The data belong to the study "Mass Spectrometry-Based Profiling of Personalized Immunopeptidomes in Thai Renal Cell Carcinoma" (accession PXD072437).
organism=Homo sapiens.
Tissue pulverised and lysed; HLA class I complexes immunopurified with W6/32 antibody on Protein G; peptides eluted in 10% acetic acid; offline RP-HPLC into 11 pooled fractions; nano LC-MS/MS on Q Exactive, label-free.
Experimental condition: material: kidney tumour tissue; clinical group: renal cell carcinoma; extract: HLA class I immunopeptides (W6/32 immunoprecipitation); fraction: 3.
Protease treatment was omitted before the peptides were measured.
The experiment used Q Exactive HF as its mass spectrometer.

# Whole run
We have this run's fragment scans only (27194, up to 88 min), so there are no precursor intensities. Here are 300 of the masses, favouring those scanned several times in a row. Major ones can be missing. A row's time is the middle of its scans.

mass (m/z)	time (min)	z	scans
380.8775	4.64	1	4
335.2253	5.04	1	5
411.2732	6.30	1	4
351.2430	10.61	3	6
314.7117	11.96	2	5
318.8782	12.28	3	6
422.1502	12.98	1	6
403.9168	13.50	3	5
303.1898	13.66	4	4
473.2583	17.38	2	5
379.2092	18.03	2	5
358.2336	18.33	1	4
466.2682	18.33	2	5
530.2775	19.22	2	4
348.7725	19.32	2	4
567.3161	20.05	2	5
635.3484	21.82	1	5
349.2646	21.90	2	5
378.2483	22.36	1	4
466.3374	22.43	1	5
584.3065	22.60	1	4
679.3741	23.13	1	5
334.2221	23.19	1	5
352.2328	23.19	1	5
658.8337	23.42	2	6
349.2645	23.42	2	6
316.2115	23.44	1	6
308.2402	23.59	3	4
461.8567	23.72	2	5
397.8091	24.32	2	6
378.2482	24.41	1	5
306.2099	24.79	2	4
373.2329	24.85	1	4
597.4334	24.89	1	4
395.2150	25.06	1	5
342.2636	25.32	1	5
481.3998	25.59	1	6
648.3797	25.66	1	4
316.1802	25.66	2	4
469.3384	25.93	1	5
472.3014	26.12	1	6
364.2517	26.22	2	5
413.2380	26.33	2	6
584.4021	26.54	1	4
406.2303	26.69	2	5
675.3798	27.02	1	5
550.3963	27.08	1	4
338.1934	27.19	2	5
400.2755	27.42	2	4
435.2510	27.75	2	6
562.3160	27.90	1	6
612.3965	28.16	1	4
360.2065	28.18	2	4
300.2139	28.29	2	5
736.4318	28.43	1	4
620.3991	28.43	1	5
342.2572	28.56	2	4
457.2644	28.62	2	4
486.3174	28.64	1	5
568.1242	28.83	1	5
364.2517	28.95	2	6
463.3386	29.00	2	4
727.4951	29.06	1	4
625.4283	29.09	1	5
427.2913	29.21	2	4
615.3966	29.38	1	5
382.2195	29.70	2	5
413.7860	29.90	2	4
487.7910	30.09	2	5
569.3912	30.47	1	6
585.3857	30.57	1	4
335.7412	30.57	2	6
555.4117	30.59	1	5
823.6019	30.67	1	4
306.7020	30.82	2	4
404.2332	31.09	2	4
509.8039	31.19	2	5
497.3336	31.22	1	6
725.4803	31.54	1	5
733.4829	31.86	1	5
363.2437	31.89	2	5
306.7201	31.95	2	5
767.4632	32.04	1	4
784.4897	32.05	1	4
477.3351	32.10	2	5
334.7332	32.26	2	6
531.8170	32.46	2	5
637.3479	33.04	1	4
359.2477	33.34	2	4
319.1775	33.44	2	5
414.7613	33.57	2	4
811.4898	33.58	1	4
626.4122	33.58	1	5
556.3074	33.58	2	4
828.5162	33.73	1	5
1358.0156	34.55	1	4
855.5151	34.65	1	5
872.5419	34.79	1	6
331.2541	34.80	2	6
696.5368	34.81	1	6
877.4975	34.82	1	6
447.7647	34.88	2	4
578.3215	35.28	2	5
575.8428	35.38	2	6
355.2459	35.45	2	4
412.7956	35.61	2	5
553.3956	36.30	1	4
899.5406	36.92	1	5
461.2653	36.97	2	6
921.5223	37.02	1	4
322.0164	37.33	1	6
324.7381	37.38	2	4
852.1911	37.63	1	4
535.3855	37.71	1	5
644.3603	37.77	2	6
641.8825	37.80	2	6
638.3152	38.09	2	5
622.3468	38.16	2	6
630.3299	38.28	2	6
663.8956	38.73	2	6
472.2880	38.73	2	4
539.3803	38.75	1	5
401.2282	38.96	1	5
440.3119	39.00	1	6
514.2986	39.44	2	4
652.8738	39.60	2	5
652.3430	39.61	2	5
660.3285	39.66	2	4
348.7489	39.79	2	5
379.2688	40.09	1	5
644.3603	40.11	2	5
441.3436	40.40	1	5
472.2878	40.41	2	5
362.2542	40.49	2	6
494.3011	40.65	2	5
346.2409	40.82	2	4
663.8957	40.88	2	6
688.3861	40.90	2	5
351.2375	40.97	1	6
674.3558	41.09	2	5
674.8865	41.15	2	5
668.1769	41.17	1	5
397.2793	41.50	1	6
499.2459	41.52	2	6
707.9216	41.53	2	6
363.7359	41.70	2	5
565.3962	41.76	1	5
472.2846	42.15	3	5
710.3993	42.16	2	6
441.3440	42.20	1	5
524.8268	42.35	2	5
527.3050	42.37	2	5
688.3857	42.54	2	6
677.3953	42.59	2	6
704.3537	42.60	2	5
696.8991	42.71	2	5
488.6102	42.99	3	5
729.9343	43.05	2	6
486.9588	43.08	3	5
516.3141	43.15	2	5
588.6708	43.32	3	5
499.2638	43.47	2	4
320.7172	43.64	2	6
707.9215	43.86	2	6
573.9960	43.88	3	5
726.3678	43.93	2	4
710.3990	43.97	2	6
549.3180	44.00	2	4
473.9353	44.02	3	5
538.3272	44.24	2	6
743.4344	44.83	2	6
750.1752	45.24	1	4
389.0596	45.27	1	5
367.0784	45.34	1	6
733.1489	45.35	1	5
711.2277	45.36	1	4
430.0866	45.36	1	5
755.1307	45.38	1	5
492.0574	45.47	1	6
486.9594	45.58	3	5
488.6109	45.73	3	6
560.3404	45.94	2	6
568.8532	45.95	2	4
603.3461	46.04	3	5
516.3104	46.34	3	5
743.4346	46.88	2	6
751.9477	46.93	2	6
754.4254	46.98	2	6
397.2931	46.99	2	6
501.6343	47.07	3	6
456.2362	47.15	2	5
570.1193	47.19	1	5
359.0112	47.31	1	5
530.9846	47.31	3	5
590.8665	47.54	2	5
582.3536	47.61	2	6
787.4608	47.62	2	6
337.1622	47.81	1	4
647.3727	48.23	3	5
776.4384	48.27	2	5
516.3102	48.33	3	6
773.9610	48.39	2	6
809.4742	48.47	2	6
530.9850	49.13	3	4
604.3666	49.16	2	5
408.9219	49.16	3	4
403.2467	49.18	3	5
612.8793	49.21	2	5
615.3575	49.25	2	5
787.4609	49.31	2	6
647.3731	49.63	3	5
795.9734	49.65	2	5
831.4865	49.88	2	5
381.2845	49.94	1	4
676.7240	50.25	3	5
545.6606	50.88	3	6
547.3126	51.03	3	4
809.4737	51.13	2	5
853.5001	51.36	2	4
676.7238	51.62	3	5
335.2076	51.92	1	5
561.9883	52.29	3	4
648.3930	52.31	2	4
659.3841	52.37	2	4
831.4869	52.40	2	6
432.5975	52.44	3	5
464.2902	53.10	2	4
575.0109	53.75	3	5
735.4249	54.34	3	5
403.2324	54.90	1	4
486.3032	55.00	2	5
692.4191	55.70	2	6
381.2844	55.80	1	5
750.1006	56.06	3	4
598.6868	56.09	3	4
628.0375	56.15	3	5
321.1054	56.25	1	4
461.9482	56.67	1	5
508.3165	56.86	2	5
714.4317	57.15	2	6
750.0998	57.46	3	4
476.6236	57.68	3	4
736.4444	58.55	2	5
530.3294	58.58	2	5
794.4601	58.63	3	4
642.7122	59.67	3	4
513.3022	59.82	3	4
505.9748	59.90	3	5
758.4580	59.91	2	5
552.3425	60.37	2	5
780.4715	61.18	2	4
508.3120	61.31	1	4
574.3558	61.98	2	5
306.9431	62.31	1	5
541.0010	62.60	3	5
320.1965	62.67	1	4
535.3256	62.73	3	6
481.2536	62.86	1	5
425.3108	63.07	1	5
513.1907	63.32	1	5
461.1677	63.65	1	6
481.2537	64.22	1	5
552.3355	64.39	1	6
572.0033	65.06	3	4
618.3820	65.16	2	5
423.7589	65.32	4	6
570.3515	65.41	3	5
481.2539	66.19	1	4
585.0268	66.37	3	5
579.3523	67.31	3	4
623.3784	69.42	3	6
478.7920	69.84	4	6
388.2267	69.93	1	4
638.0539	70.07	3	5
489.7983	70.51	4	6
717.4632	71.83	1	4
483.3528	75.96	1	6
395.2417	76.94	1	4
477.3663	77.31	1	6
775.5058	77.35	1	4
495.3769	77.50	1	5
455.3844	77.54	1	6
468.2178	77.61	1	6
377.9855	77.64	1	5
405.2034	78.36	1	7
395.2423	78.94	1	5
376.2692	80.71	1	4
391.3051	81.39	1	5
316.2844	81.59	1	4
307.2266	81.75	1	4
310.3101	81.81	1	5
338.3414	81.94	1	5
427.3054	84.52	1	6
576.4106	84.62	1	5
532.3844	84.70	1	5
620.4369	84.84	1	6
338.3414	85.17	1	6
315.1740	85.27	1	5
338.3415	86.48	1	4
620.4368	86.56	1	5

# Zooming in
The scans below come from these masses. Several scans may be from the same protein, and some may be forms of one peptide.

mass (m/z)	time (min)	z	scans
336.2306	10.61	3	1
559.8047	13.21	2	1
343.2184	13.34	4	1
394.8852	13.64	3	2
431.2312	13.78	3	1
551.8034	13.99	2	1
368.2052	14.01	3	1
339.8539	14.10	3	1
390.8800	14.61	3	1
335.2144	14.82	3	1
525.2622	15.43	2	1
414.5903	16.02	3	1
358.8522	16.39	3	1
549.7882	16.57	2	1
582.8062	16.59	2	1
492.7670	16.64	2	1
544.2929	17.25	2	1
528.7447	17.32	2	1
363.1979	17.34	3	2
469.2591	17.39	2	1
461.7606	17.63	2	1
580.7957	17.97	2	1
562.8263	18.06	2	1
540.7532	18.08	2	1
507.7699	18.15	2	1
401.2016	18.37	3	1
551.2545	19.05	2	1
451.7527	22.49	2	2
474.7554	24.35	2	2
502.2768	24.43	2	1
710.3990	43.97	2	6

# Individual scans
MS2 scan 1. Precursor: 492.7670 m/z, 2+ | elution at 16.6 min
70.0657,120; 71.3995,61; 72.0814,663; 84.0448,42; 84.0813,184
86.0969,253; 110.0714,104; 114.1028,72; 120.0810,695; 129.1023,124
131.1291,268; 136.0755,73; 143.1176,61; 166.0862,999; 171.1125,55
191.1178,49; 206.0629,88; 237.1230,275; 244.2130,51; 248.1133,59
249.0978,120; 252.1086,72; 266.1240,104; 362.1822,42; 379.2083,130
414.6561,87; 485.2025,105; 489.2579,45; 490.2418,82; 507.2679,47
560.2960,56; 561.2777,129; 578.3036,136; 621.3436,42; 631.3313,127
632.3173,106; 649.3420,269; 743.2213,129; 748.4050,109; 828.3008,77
Possible identities:
1. QHLQAAVAF | confident
Protein: U3 small nucleolar ribonucleoprotein protein IMP3 (IMP3, Q9NV31)
Fragment assignments: y1 166.0862, imm F 120.0810, imm V 72.0814, y2 237.1230, b6 649.3420, imm L/I 86.0969, b5 578.3036, b3 379.2083, b5-NH3 561.2777, b6-H2O 631.3313, b2-NH3 249.0978, b7 748.4050, b6-NH3 632.3173, imm H 110.0714, b2 266.1240, b4-NH3 490.2418, internal AV-CO 143.1176, b2-H2O 248.1133, b5-H2O 560.2960, internal AV 171.1125, b4 507.2679, b4-H2O 489.2579, a6 621.3436, imm Q-NH3 84.0448, b3-NH3 362.1822

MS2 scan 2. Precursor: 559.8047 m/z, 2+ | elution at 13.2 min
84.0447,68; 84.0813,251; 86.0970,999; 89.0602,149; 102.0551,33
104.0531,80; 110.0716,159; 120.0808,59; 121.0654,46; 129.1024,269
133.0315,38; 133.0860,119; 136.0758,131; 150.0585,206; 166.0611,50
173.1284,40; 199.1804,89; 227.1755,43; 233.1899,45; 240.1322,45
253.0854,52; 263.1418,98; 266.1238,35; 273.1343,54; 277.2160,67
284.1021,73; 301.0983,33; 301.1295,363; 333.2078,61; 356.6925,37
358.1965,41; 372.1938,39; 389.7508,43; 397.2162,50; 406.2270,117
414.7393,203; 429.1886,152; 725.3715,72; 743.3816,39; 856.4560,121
Possible identities:
1. YHQKSVLIM | confident
Protein: Glutamine--fructose-6-phosphate aminotransferase [isomerizing] 1 (GFPT1, Q06210)
Fragment assignments: imm L/I 86.0970, b2 301.1295, imm K-NH3 84.0813, y1 150.0585, imm H 110.0716, b3 429.1886, imm Y 136.0758, b7 856.4560, y2 263.1418, internal LI-CO 199.1804, imm M 104.0531, b6-H2O 725.3715, imm Q-NH3 84.0447, a2 273.1343, internal LI 227.1755, b6 2+ 372.1938, b6 743.3816, internal HQ 266.1238

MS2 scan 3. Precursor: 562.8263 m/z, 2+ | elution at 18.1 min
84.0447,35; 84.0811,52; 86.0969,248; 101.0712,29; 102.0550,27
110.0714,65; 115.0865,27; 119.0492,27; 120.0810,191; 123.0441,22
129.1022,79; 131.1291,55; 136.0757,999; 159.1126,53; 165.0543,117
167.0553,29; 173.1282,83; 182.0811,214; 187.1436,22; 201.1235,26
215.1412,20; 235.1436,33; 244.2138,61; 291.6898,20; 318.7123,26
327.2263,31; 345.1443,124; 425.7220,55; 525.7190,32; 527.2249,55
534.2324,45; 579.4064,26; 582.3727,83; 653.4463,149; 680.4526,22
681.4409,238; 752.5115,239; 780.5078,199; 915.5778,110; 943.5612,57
Possible identities:
1. LIRAQVVYY | confident
Protein: Bridging integrator 3 (BIN3, Q9NQY0)
Fragment assignments: imm Y 136.0757, imm L/I 86.0969, a7 752.5115, b6 681.4409, y1 182.0811, b7 780.5078, a6 653.4463, y2 345.1443, b5 582.3727, imm Q-NH3 84.0447, imm Q 101.0712, b5 2+ 291.6898

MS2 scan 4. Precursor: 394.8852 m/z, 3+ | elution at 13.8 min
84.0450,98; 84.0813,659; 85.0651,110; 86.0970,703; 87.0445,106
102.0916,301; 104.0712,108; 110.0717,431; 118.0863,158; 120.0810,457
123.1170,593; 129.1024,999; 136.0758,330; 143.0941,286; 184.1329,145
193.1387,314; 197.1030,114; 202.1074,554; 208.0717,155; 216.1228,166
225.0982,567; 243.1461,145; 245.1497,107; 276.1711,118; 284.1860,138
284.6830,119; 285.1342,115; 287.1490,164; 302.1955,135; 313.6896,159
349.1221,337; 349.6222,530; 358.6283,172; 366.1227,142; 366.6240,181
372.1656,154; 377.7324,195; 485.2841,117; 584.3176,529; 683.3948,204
Possible identities:
1. SHFKVFRVY | confident
Protein: Ubiquitin carboxyl-terminal hydrolase 47 (USP47, Q96K76)
Fragment assignments: imm K-NH3 84.0813, b2 225.0982, y4 584.3176, imm F 120.0810, imm H 110.0717, imm Y 136.0758, y5 683.3948, b3 372.1656, a2 197.1030

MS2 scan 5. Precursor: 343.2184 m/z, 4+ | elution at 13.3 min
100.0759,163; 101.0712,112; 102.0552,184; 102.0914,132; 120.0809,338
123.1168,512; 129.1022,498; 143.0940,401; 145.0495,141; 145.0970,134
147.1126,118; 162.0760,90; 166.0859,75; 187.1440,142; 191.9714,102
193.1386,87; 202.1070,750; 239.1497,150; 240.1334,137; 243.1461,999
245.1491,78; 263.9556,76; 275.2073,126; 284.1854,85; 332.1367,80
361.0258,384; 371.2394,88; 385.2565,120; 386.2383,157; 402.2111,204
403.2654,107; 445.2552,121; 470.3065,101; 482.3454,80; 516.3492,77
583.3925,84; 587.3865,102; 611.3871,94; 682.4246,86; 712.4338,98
Possible identities:
1. ATIRVLEAIQKK | probable
Protein: Paired amphipathic helix protein Sin3a (SIN3A, Q96ST3)
Fragment assignments: y1-H2O 129.1022, imm E 102.0552, y3-NH3 386.2383, a2 145.0970, y2 275.2073, y3-H2O 385.2565, y1 147.1126, imm Q 101.0712, y3 403.2654, y5 587.3865, y4 516.3492

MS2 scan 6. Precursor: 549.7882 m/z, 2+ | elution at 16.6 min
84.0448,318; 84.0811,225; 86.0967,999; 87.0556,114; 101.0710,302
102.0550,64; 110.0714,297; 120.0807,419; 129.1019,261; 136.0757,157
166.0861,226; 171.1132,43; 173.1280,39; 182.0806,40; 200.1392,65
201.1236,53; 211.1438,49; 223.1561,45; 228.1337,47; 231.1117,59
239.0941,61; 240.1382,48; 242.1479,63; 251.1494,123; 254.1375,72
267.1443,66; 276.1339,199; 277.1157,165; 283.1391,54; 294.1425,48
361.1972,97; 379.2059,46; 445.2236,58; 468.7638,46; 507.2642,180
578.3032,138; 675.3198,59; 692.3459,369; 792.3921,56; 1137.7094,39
Possible identities:
1. HLQQANIQF | confident
Protein: Cytoplasmic dynein 1 heavy chain 1 (DYNC1H1, Q14204)
Fragment assignments: imm L/I 86.0967, imm F 120.0807, b6 692.3459, imm Q-NH3 84.0448, imm Q 101.0710, imm H 110.0714, y1 166.0861, y2-H2O 276.1339, b4 507.2642, y2-NH3 277.1157, b5 578.3032, b2 251.1494, imm N 87.0556, b3-H2O 361.1972, b4 2+ 254.1375, internal NI-CO 200.1392, internal LQ 242.1479, b6-NH3 675.3198, y2 294.1425, internal NI 228.1337, b3 379.2059, a2 223.1561

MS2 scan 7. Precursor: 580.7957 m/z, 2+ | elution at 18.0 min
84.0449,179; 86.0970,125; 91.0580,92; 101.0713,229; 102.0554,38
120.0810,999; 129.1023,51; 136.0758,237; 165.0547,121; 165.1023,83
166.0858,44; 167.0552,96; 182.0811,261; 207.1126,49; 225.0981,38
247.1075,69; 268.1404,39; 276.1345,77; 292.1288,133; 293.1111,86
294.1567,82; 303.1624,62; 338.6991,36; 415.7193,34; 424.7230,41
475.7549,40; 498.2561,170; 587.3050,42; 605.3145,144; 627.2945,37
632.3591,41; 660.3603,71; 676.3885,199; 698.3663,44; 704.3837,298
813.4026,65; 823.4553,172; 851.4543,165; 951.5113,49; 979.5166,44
Possible identities:
1. (pyro)-QHRVTVFQY | confident
Protein: Long-chain fatty acid transport protein 3 (SLC27A3, Q5K4L6)
Fragment assignments: imm F 120.0810, b6 704.3837, y1 182.0811, imm Y 136.0758, imm Q 101.0713, a6 676.3885, a1 84.0449, a7 823.4553, b7 851.4543, b5 605.3145, y2-H2O 292.1288, y2-NH3 293.1111, b5-H2O 2+ 294.1567, internal FQ 276.1345, b5 2+ 303.1624, a8 951.5113, b8 979.5166, b5-H2O 587.3050

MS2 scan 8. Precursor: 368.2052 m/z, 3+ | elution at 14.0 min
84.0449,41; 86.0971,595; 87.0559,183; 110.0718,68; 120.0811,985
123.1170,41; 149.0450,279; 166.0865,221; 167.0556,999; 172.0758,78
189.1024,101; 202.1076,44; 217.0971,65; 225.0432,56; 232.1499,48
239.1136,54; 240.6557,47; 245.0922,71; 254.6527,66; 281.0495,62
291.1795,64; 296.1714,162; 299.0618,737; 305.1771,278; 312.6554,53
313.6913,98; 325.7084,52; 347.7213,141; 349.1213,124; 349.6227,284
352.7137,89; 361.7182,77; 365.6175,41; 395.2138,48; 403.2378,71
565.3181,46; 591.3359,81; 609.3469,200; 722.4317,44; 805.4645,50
Possible identities:
1. THRITITNF | confident
Protein: Serine/threonine-protein kinase 40 (STK40, Q8N2I9)
Fragment assignments: imm F 120.0811, imm L/I 86.0971, b5 2+ 305.1771, y1 166.0865, b5 609.3469, imm N 87.0559, b5-H2O 2+ 296.1714, b6-H2O 2+ 352.7137, b5-H2O 591.3359, b6 2+ 361.7182, b7-H2O 2+ 403.2378, imm H 110.0718, b4 2+ 254.6527, b2 239.1136, b7-H2O 805.4645, b3 395.2138, b6 722.4317

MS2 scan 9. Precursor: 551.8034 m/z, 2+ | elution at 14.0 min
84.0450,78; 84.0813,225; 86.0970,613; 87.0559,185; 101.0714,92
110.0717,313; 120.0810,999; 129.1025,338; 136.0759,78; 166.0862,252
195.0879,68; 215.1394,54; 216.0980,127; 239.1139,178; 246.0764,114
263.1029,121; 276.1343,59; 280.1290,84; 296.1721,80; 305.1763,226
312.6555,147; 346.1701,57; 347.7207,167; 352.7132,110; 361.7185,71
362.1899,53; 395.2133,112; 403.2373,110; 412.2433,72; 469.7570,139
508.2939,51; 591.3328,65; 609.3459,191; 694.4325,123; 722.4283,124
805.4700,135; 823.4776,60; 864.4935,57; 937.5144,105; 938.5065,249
Same neutral mass as scan 8, in a different charge state and at about the same time. Shared peaks include scan 8's b2, b3, b5, b5 2+, b6, b6 2+ and y1.
Possible identities:
1. THRITITNF | confident
Protein: Serine/threonine-protein kinase 40 (STK40, Q8N2I9)
Fragment assignments: imm F 120.0810, imm L/I 86.0970, imm H 110.0717, y1 166.0862, b5 2+ 305.1763, b5 609.3459, imm N 87.0559, b2 239.1139, b7-H2O 805.4700, internal TN 216.0980, b6 722.4283, a6 694.4325, y2-NH3 263.1029, b3 395.2133, b7-H2O 2+ 403.2373, b6-H2O 2+ 352.7132, b8 937.5144, y2 280.1290, b5-H2O 2+ 296.1721, b7 2+ 412.2433, b6 2+ 361.7185, b5-H2O 591.3328, b7 823.4776, y7 864.4935, internal IT 215.1394, b4 508.2939

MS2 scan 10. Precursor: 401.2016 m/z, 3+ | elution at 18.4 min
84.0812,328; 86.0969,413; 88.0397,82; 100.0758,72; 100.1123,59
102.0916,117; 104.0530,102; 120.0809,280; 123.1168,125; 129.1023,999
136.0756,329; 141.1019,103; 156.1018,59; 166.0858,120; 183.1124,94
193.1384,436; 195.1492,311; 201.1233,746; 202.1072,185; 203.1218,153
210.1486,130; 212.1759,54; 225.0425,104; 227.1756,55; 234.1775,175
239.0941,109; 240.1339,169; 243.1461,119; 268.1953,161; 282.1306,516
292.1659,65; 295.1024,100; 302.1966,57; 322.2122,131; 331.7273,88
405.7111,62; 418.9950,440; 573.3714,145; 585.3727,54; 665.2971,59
Possible identities:
1. DLYKQMEKF | probable
Protein: Islet cell autoantigen 1 (ICA1, Q05084)
Fragment assignments: a2 201.1233, imm L/I 86.0969, imm Y 136.0756, imm K-NH3 84.0812, imm F 120.0809, y1 166.0858, imm M 104.0530, a1 88.0397, y6 2+ 405.7111, y5-NH3 665.2971

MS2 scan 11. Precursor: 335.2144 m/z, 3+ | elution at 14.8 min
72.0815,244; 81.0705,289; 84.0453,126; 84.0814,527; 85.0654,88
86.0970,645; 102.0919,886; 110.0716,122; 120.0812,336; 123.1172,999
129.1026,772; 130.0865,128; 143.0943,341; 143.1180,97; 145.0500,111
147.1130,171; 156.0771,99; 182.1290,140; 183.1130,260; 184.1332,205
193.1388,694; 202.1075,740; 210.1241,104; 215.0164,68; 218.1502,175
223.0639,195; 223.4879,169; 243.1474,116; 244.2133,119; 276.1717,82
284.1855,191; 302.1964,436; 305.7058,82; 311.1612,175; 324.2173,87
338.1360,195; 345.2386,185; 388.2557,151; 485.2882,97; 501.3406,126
Possible identities:
1. QVFKLGLAK | likely
2. QVFKILGAK | unlikely
More than one peptide fits the precursor and some of the fragments.
Protein: Small ribosomal subunit protein uS4 (RPS9, P46781), if the peptide is right
Fragment assignments for the leading candidate: y1-H2O 129.1026, imm L/I 86.0970, imm K-NH3 84.0814, imm F 120.0812, imm V 72.0815, y2 218.1502, y1 147.1130, y4 388.2557, y1-NH3 130.0865, imm Q-NH3 84.0453, y5 501.3406, b4-H2O 2+ 243.1474, b2-H2O 210.1241, b4-H2O 485.2882

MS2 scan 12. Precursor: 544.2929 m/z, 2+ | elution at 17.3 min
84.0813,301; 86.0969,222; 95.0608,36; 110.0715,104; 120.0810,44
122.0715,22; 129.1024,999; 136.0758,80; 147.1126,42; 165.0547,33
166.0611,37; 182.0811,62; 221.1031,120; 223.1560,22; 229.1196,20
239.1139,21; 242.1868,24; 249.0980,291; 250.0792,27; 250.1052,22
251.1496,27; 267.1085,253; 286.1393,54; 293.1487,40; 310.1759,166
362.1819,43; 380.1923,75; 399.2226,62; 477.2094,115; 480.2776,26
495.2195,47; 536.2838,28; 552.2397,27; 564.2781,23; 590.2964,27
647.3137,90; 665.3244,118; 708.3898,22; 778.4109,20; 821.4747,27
Possible identities:
1. EHIDLGIKY | confident
Protein: Large ribosomal subunit protein uL5 (RPL11, P62913)
Fragment assignments: imm K-NH3 84.0813, b2-H2O 249.0980, b2 267.1085, imm L/I 86.0969, y2 310.1759, b6 665.3244, b4-H2O 477.2094, imm H 110.0715, b6-H2O 647.3137, imm Y 136.0758, b3 380.1923, internal IDLG 399.2226, y1 182.0811, internal DLG 286.1393, b4 495.2195, b3-H2O 362.1819, y2-NH3 293.1487, b5-H2O 590.2964, internal HI 251.1496, y7 821.4747, y4 480.2776, internal IK 242.1868, y6 708.3898, internal HI-CO 223.1560, a2 239.1139, internal ID 229.1196, b7 778.4109

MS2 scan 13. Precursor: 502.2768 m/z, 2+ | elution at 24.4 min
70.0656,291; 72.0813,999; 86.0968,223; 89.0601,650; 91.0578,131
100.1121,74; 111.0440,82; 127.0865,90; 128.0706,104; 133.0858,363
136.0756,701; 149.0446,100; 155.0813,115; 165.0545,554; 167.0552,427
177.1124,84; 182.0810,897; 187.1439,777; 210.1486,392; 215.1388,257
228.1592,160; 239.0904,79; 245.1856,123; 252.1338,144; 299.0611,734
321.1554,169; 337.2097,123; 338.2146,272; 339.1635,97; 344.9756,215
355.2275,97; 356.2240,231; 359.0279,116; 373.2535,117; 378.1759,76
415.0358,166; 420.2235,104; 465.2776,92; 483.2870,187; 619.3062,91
Possible identities:
1. TILGPPGSVY | possible
Protein: Ubiquitin-conjugating enzyme E2 E1 (UBE2E1, P51965) (or a close relative), if the peptide is right
Fragment assignments: imm V 72.0813, y1 182.0810, a2 187.1439, imm Y 136.0756, imm P 70.0656, b2 215.1388, imm L/I 86.0968, internal GPP 252.1338, internal PPGS 339.1635, y6 619.3062

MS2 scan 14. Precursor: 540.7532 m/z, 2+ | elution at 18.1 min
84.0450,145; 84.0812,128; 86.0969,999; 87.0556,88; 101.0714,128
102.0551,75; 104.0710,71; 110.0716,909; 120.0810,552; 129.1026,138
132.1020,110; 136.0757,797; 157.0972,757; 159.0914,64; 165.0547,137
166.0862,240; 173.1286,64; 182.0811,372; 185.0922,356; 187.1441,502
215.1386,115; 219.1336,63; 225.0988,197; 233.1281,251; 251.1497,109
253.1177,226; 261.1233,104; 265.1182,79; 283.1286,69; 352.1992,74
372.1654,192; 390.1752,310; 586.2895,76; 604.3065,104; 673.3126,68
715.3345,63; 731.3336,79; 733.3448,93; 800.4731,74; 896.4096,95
Possible identities:
1. SPYETLHSF | confident
Protein: Cytoplasmic dynein 1 heavy chain 1 (DYNC1H1, Q14204)
Fragment assignments: imm L/I 86.0969, imm H 110.0716, imm Y 136.0757, a2 157.0972, imm F 120.0810, internal TL-CO 187.1441, b2 185.0922, y3 390.1752, internal PY-CO 233.1281, y1 166.0862, y2 253.1177, internal HS 225.0988, y3-H2O 372.1654, imm E-H2O 84.0450, internal TL 215.1386, internal LH 251.1497, internal PY 261.1233, y5 604.3065, y7 896.4096, y6 733.3448, y5-H2O 586.2895, imm E 102.0551, internal TLH 352.1992, b6-H2O 673.3126, y6-H2O 715.3345

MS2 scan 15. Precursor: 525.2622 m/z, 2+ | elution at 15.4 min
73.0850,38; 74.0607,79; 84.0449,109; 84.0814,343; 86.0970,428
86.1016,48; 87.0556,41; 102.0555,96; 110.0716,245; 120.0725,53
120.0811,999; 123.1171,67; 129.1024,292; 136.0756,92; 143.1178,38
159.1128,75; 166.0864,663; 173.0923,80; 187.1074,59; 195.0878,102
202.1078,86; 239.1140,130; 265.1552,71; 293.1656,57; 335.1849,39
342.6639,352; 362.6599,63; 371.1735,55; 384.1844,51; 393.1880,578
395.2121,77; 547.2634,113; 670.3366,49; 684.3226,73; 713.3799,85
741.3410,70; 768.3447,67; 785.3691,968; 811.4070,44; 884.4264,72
Possible identities:
1. THRAFGDVF | confident
Protein: PRKCA-binding protein (PICK1, Q9NRD5)
Fragment assignments: imm F 120.0811, b7 785.3691, y1 166.0864, b7 2+ 393.1880, imm H 110.0716, b2 239.1140, a1 74.0607, b3 395.2121, b8 884.4264, y2 265.1552, b7-NH3 768.3447, b7-H2O 2+ 384.1844, b6 670.3366, y7 811.4070

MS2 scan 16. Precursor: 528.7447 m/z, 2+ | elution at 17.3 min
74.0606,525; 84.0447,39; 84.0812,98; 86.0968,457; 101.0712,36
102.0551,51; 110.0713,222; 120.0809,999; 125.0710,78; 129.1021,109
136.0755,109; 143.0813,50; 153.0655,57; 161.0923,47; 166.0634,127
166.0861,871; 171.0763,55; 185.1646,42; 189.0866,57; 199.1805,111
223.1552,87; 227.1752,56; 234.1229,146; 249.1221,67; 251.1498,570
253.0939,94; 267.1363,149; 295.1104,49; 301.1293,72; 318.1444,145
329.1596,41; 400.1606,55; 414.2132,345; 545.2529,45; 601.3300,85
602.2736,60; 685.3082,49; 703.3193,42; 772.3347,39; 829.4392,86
Possible identities:
1. LHYMGTSTF | confident
Protein: Alcohol dehydrogenase class-3 (ADH5, P11766)
Fragment assignments: imm F 120.0809, y1 166.0861, b2 251.1498, imm T 74.0606, imm L/I 86.0968, b3 414.2132, imm H 110.0713, y2 267.1363, imm Y 136.0755, a2 223.1552, internal HY 301.1293, y2-H2O 249.1221, b5 602.2736, internal TS 189.0866, internal TS-H2O 171.0763, internal YM 295.1104, b6-H2O 685.3082, internal TS-CO 161.0923, b4 545.2529, b6 703.3193

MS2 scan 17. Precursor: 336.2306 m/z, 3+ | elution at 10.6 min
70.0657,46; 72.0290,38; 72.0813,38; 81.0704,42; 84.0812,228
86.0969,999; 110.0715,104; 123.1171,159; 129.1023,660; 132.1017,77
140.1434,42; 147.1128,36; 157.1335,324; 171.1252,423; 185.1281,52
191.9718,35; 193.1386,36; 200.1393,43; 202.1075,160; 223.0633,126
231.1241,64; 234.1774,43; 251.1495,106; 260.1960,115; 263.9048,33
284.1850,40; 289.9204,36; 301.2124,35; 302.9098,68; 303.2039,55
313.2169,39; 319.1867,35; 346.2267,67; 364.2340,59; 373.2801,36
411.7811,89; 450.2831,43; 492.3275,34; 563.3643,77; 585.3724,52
Possible identities:
1. ALAKHLIKI | possible
2. LAKALHLLK | unlikely
More than one peptide fits the precursor and some of the fragments.
Protein: EH domain-containing protein 4 (EHD4, Q9H223), if the peptide is right
Fragment assignments for the leading candidate: imm L/I 86.0969, a2 157.1335, imm K-NH3 84.0812, y2 260.1960, imm H 110.0715, y7 2+ 411.7811, y1 132.1017, internal HLI 364.2340, b2 185.1281, internal LAKH 450.2831, y3 373.2801, internal KHLI 492.3275

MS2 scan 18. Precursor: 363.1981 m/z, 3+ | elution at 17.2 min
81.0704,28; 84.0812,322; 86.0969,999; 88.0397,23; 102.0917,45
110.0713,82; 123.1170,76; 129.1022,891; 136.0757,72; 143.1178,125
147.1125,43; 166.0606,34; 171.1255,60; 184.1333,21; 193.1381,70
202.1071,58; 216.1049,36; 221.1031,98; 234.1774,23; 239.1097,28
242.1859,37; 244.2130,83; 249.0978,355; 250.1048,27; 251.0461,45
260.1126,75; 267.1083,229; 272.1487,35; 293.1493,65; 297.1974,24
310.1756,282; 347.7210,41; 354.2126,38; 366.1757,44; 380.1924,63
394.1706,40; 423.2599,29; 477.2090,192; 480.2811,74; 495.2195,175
Same neutral mass as scan 12, at another charge and at about the same time. Shared peaks include that scan's b2, b3, b4, y2 and y4.
Possible identities:
1. EHIDLGIKY | confident
Protein: Large ribosomal subunit protein uL5 (RPL11, P62913)
Fragment assignments: imm L/I 86.0969, b2-H2O 249.0978, imm K-NH3 84.0812, y2 310.1756, b2 267.1083, b4-H2O 477.2090, b4 495.2195, imm H 110.0713, y4 480.2811, imm Y 136.0757, y2-NH3 293.1493, b3 380.1924, internal HID 366.1757, internal IK 242.1859, y3 423.2599, imm D 88.0397

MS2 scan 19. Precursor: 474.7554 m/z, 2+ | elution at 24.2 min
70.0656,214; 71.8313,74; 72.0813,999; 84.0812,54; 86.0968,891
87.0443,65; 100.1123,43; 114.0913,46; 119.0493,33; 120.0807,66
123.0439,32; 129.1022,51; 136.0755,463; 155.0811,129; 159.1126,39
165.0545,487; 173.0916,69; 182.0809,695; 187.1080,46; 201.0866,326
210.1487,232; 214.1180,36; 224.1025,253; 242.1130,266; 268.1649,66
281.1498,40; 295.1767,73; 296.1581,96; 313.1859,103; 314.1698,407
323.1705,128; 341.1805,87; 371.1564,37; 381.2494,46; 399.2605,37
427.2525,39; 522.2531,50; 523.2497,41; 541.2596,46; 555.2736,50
Possible identities:
1. EAIIPGSVY | probable
Protein: Regulator of nonsense transcripts 1 (UPF1, Q92900)
Fragment assignments: imm V 72.0813, imm L/I 86.0968, y1 182.0809, imm Y 136.0755, b3 314.1698, b2 201.0866, internal PGS 242.1130, internal PGS-H2O 224.1025, imm P 70.0656, internal PG 155.0811, b3-H2O 296.1581, internal PGSV 341.1805, a2 173.0916, internal IPG 268.1649, y5 522.2531, internal IIPG 381.2494, internal SV 187.1080, y2 281.1498, internal SV-CO 159.1126, b4 427.2525, a4 399.2605

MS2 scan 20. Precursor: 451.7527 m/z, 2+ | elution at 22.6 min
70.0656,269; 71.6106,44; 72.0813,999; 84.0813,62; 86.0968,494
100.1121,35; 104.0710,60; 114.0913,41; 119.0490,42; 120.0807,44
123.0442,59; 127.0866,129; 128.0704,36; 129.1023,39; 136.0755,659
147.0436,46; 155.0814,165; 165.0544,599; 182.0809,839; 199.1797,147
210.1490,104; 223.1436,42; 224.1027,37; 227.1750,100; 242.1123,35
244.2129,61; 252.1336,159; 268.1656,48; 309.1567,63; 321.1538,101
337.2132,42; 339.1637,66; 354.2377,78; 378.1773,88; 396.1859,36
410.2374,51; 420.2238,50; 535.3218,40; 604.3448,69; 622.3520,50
Possible identities:
1. ILGPPGSVY | probable
Protein: Ubiquitin-conjugating enzyme E2 E1 (UBE2E1, P51965) (or a close relative)
Fragment assignments: imm V 72.0813, y1 182.0809, imm Y 136.0755, imm L/I 86.0968, imm P 70.0656, internal GP 155.0814, internal GPP 252.1336, a2 199.1797, internal GP-CO 127.0866, b2 227.1750, b7-H2O 604.3448, internal PPGS 339.1637, internal GPPG 309.1567, b7 622.3520, internal LGP 268.1656, b6 535.3218, internal PGS-H2O 224.1027, internal PGS 242.1123

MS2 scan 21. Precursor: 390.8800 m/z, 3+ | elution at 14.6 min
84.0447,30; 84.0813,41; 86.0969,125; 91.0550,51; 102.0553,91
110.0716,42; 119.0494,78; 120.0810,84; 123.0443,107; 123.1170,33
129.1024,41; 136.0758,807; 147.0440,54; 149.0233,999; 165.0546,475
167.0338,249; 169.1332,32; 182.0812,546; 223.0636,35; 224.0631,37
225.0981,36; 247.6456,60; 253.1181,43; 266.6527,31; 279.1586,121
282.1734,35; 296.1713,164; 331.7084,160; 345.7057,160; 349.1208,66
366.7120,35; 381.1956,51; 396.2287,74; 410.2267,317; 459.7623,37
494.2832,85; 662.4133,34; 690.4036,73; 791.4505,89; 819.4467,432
Possible identities:
1. SHRLPVEVAY | confident
Protein: Plectin (PLEC, Q15149)
Fragment assignments: imm Y 136.0758, y1 182.0812, b7 819.4467, b7 2+ 410.2267, b5 2+ 296.1713, b6 2+ 345.7057, imm L/I 86.0969, imm E 102.0553, a7 791.4505, b4 494.2832, b6 690.4036, b4 2+ 247.6456, b3 381.1956, y2 253.1181, imm H 110.0716, b8 2+ 459.7623, b2 225.0981, a6 662.4133, imm E-H2O 84.0447

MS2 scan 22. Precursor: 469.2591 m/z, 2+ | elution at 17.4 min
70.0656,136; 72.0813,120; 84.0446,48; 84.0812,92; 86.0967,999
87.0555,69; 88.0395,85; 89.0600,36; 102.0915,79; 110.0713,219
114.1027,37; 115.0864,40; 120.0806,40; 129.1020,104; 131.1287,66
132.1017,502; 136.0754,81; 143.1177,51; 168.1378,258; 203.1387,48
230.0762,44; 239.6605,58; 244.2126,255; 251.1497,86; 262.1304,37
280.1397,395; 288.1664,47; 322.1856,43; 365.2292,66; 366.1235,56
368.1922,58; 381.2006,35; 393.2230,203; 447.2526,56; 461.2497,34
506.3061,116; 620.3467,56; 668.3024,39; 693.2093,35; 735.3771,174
Possible identities:
1. AAHLLNDAL | probable
Protein: Kinesin light chain 4 (KLC4, Q9NSK0) (or a close relative)
Fragment assignments: imm L/I 86.0967, y1 132.1017, b3 280.1397, imm H 110.0713, b4 393.2230, b7 735.3771, b5 506.3061, internal HL 251.1497, imm D 88.0395, imm N 87.0555, a4 365.2292, b7 2+ 368.1922, b6 620.3467, y2 203.1387, internal ND 230.0762, internal AHL 322.1856, a2 115.0864, b3-H2O 262.1304

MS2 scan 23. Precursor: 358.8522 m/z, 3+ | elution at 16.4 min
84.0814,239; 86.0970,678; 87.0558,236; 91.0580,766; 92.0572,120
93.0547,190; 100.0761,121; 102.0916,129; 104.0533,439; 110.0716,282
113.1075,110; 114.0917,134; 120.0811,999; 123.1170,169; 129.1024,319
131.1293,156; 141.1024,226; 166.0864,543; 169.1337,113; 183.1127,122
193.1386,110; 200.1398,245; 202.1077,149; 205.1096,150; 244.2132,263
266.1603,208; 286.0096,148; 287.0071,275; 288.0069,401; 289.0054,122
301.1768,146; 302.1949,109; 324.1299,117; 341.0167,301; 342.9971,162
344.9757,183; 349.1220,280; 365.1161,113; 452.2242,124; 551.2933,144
Possible identities:
1. NLMDAHKVF | likely
Protein: Microtubule-actin cross-linking factor 1, isoforms 1/2/3/4/5 (MACF1, Q9UPN3), if the peptide is right
Fragment assignments: imm F 120.0811, imm L/I 86.0970, y1 166.0864, imm M 104.0533, imm H 110.0716, a2 200.1398, imm K-NH3 84.0814, a1 87.0558, y5 2+ 301.1768, internal DAHK 452.2242, internal DAH 324.1299

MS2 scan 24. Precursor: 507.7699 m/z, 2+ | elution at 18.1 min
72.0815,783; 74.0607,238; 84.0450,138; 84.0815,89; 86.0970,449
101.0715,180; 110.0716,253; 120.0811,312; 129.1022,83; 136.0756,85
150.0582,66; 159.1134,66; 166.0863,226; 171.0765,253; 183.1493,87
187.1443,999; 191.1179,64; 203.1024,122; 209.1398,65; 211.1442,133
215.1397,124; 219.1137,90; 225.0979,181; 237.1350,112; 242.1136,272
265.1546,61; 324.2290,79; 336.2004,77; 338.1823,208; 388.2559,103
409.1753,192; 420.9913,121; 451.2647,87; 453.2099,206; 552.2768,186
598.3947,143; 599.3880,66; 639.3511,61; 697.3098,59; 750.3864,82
Possible identities:
1. SHILNGQVF | likely
Protein: Integral membrane protein GPR137 (GPR137, Q96N19), if the peptide is right
Fragment assignments: imm V 72.0815, imm L/I 86.0970, imm F 120.0811, imm H 110.0716, y1 166.0863, b3 338.1823, b2 225.0979, imm Q 101.0715, imm Q-NH3 84.0450, b4 451.2647, b7 750.3864, y2 265.1546

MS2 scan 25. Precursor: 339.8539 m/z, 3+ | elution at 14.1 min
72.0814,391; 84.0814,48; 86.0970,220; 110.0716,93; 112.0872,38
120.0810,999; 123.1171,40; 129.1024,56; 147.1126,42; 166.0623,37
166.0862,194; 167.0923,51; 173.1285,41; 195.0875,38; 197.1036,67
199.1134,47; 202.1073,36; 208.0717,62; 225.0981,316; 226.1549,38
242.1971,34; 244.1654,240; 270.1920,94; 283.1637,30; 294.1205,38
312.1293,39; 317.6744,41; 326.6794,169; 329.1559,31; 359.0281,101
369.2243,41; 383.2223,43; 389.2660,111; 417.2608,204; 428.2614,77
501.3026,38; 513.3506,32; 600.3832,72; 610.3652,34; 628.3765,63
Possible identities:
1. SHSIARISF | confident
Protein: Peroxynitrite isomerase THAP4 (THAP4, Q8WY91)
Fragment assignments: imm F 120.0810, b2 225.0981, imm L/I 86.0970, y1 166.0862, b6 2+ 326.6794, internal RI 270.1920, imm H 110.0716, internal SIAR 428.2614, a2 197.1036, b7 2+ 383.2223, b6-H2O 2+ 317.6744, b3 312.1293, b3-H2O 294.1205, imm R-NH3 112.0872, internal RI-CO 242.1971

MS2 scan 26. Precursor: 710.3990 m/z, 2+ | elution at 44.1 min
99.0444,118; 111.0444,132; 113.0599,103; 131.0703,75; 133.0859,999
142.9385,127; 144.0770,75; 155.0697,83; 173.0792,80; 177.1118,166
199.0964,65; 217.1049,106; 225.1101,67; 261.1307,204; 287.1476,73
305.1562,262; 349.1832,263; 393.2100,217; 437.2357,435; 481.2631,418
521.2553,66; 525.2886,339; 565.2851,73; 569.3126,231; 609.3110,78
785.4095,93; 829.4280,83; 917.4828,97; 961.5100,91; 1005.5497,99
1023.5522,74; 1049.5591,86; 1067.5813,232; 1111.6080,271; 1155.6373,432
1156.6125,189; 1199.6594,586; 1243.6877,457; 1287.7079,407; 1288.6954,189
Possible identities: no confident match

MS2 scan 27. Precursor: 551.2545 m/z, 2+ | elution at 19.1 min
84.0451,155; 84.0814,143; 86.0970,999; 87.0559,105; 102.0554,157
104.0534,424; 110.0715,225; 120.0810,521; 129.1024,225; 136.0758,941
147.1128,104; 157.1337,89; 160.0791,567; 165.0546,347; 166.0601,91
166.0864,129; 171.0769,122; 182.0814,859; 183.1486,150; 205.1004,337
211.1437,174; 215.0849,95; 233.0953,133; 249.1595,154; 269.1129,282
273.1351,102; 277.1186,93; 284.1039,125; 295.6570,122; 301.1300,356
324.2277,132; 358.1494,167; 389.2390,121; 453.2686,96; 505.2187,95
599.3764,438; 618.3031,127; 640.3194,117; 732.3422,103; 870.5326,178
Possible identities:
1. YHGFLNTSY | confident
Protein: Lysosomal acid phosphatase (ACP2, P11117)
Fragment assignments: imm L/I 86.0970, imm Y 136.0758, y1 182.0814, imm F 120.0810, b2 301.1300, y2 269.1129, imm H 110.0715, b3 358.1494, b5 618.3031, imm N 87.0559, b6 732.3422, a2 273.1351, b4 505.2187

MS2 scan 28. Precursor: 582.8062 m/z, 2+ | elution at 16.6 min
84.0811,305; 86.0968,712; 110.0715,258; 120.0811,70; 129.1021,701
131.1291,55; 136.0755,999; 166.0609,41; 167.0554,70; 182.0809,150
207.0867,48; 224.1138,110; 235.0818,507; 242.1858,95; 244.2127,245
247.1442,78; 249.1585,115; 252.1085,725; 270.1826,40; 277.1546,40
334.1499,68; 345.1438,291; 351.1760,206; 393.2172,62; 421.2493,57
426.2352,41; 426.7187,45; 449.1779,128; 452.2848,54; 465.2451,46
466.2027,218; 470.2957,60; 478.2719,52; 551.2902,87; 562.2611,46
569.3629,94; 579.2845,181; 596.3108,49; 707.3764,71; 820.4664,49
Possible identities:
1. NHVDIKIYY | confident
Protein: Transmembrane 9 superfamily member 2 (TM9SF2, Q99805)
Fragment assignments: imm Y 136.0755, b2 252.1085, imm L/I 86.0968, b2-NH3 235.0818, imm K-NH3 84.0811, y2 345.1438, imm H 110.0715, b4 466.2027, b3 351.1760, b5 579.2845, y1 182.0809, b4-NH3 449.1779, internal IY-CO 249.1585, a2 224.1138, internal IK 242.1858, a5 551.2902, b6 707.3764, b3-NH3 334.1499, internal DIKI 470.2957, b7 820.4664, b5-NH3 562.2611, internal HVDI 465.2451, internal IY 277.1546

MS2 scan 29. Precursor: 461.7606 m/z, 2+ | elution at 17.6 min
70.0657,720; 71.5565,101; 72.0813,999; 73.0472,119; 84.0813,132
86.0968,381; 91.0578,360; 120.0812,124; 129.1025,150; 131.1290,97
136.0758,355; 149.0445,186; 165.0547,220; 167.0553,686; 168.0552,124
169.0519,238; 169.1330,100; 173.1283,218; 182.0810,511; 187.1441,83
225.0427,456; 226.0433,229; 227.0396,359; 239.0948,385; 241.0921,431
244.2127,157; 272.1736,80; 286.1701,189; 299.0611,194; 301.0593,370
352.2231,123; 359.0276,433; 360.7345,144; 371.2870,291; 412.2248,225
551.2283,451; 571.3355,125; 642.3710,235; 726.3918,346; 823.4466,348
Possible identities:
1. VPFRVAAY | probable
Protein: Bifunctional 3'-phosphoadenosine 5'-phosphosulfate synthase 1 (PAPSS1, O43252)
Fragment assignments: imm V 72.0813, imm P 70.0657, y1 182.0810, imm Y 136.0758, y7 823.4466, y6 726.3918, internal PFRVAA 642.3710, y7 2+ 412.2248, internal PFRVA 571.3355, imm F 120.0812, a2 169.1330

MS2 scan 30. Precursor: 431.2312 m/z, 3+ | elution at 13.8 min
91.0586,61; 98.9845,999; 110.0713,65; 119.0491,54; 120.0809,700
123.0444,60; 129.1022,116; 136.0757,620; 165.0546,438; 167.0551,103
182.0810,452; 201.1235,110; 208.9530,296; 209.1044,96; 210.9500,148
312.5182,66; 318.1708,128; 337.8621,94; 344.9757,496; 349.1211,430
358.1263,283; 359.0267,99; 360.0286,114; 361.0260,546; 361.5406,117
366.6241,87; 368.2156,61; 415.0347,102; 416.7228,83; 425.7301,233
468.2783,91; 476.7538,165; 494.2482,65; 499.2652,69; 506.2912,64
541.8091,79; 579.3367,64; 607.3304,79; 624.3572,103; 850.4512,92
Possible identities:
1. AHREIKDIFY | confident
Protein: Lanosterol 14-alpha demethylase (CYP51A1, Q16850)
Fragment assignments: imm F 120.0809, imm Y 136.0757, y1 182.0810, b7 2+ 425.7301, b2 209.1044, b7 850.4512, b7-H2O 2+ 416.7228, b5 607.3304, b4 494.2482, imm H 110.0713, a5 579.3367, b6 2+ 368.2156

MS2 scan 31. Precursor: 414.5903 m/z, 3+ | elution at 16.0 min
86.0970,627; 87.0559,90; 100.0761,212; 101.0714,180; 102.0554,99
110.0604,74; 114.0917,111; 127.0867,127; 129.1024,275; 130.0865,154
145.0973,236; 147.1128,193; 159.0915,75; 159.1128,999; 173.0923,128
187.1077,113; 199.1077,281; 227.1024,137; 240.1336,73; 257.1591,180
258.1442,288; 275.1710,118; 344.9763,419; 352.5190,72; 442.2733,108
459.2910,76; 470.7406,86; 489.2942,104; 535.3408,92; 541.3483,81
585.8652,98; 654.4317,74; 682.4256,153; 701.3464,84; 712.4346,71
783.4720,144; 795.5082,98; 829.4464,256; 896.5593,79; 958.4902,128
Compared with scan 5, the neutral mass is about 128.10 Da lighter. Recurring here: scan 5's y1. Moved by the same mass: scan 5's y3 to 275.1710 (y2 here), y5 to 459.2910 (y4 here).
Possible identities:
1. ATIRVLEAIQK | confident
Protein: Paired amphipathic helix protein Sin3a (SIN3A, Q96ST3)
Fragment assignments: imm L/I 86.0970, y2-NH3 258.1442, y1-H2O 129.1024, a2 145.0973, y1 147.1128, imm Q 101.0714, y2-H2O 257.1591, y1-NH3 130.0865, b7 783.4720, b2 173.0923, y2 275.1710, b4 442.2733, imm E 102.0554, y10 2+ 585.8652, y9 2+ 535.3408, b5 541.3483, y4 459.2910, b6 654.4317

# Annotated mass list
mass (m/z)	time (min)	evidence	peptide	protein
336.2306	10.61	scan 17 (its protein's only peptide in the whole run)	ALAKHLIKI (only a guess)	EHD4, if the peptide is right (rests on one peptide)
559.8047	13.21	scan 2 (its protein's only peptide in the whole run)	YHQKSVLIM	GFPT1 (rests on one peptide)
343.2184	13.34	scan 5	ATIRVLEAIQKK	SIN3A
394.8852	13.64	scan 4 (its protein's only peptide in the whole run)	SHFKVFRVY	USP47 (rests on one peptide)
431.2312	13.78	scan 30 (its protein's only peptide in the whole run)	AHREIKDIFY	CYP51A1 (rests on one peptide)
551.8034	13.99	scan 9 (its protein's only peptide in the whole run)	THRITITNF	STK40 (rests on one peptide)
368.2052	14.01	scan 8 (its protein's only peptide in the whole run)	THRITITNF	STK40 (rests on one peptide)
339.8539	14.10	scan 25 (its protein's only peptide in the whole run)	SHSIARISF	THAP4 (rests on one peptide)
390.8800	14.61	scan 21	SHRLPVEVAY	PLEC
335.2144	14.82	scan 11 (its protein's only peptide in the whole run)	QVFKLGLAK (uncertain)	RPS9, if the peptide is right (rests on one peptide)
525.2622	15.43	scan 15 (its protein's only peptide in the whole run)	THRAFGDVF	PICK1 (rests on one peptide)
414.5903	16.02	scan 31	ATIRVLEAIQK	SIN3A
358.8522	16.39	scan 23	NLMDAHKVF (uncertain)	MACF1, if the peptide is right
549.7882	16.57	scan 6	HLQQANIQF	DYNC1H1
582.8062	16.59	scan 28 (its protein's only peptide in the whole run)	NHVDIKIYY	TM9SF2 (rests on one peptide)
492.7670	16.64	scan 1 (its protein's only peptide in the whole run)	QHLQAAVAF	IMP3 (rests on one peptide)
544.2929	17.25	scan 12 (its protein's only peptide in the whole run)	EHIDLGIKY	RPL11 (rests on one peptide)
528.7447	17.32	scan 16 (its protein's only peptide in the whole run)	LHYMGTSTF	ADH5 (rests on one peptide)
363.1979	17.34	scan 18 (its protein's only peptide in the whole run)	EHIDLGIKY	RPL11 (rests on one peptide)
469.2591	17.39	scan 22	AAHLLNDAL	KLC4 (or a close relative)
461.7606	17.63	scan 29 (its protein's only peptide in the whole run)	VPFRVAAY	PAPSS1 (rests on one peptide)
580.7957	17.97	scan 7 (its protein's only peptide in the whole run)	(pyro)-QHRVTVFQY	SLC27A3 (rests on one peptide)
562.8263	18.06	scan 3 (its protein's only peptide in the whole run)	LIRAQVVYY	BIN3 (rests on one peptide)
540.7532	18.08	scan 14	SPYETLHSF	DYNC1H1
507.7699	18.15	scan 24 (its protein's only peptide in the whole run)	SHILNGQVF (uncertain)	GPR137, if the peptide is right (rests on one peptide)
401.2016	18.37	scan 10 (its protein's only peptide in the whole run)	DLYKQMEKF	ICA1 (rests on one peptide)
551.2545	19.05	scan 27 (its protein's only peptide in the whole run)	YHGFLNTSY	ACP2 (rests on one peptide)
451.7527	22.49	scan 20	ILGPPGSVY	UBE2E1 (or a close relative)
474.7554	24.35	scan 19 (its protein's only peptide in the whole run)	EAIIPGSVY	UPF1 (rests on one peptide)
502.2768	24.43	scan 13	TILGPPGSVY (uncertain)	UBE2E1 (or a close relative), if the peptide is right
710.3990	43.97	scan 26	likely a PEG-type polymer or detergent, in a series 44.026 Da apart in neutral mass	-

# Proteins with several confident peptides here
- Scans 5 and 31: 2 peptides of Paired amphipathic helix protein Sin3a (SIN3A, Q96ST3). These scans cover residues 628-639 of its 1273 residues.
- Scans 6 and 14: 2 peptides of Cytoplasmic dynein 1 heavy chain 1 (DYNC1H1, Q14204). These scans cover residues 144-152 and 3535-3543 of its 4646 residues.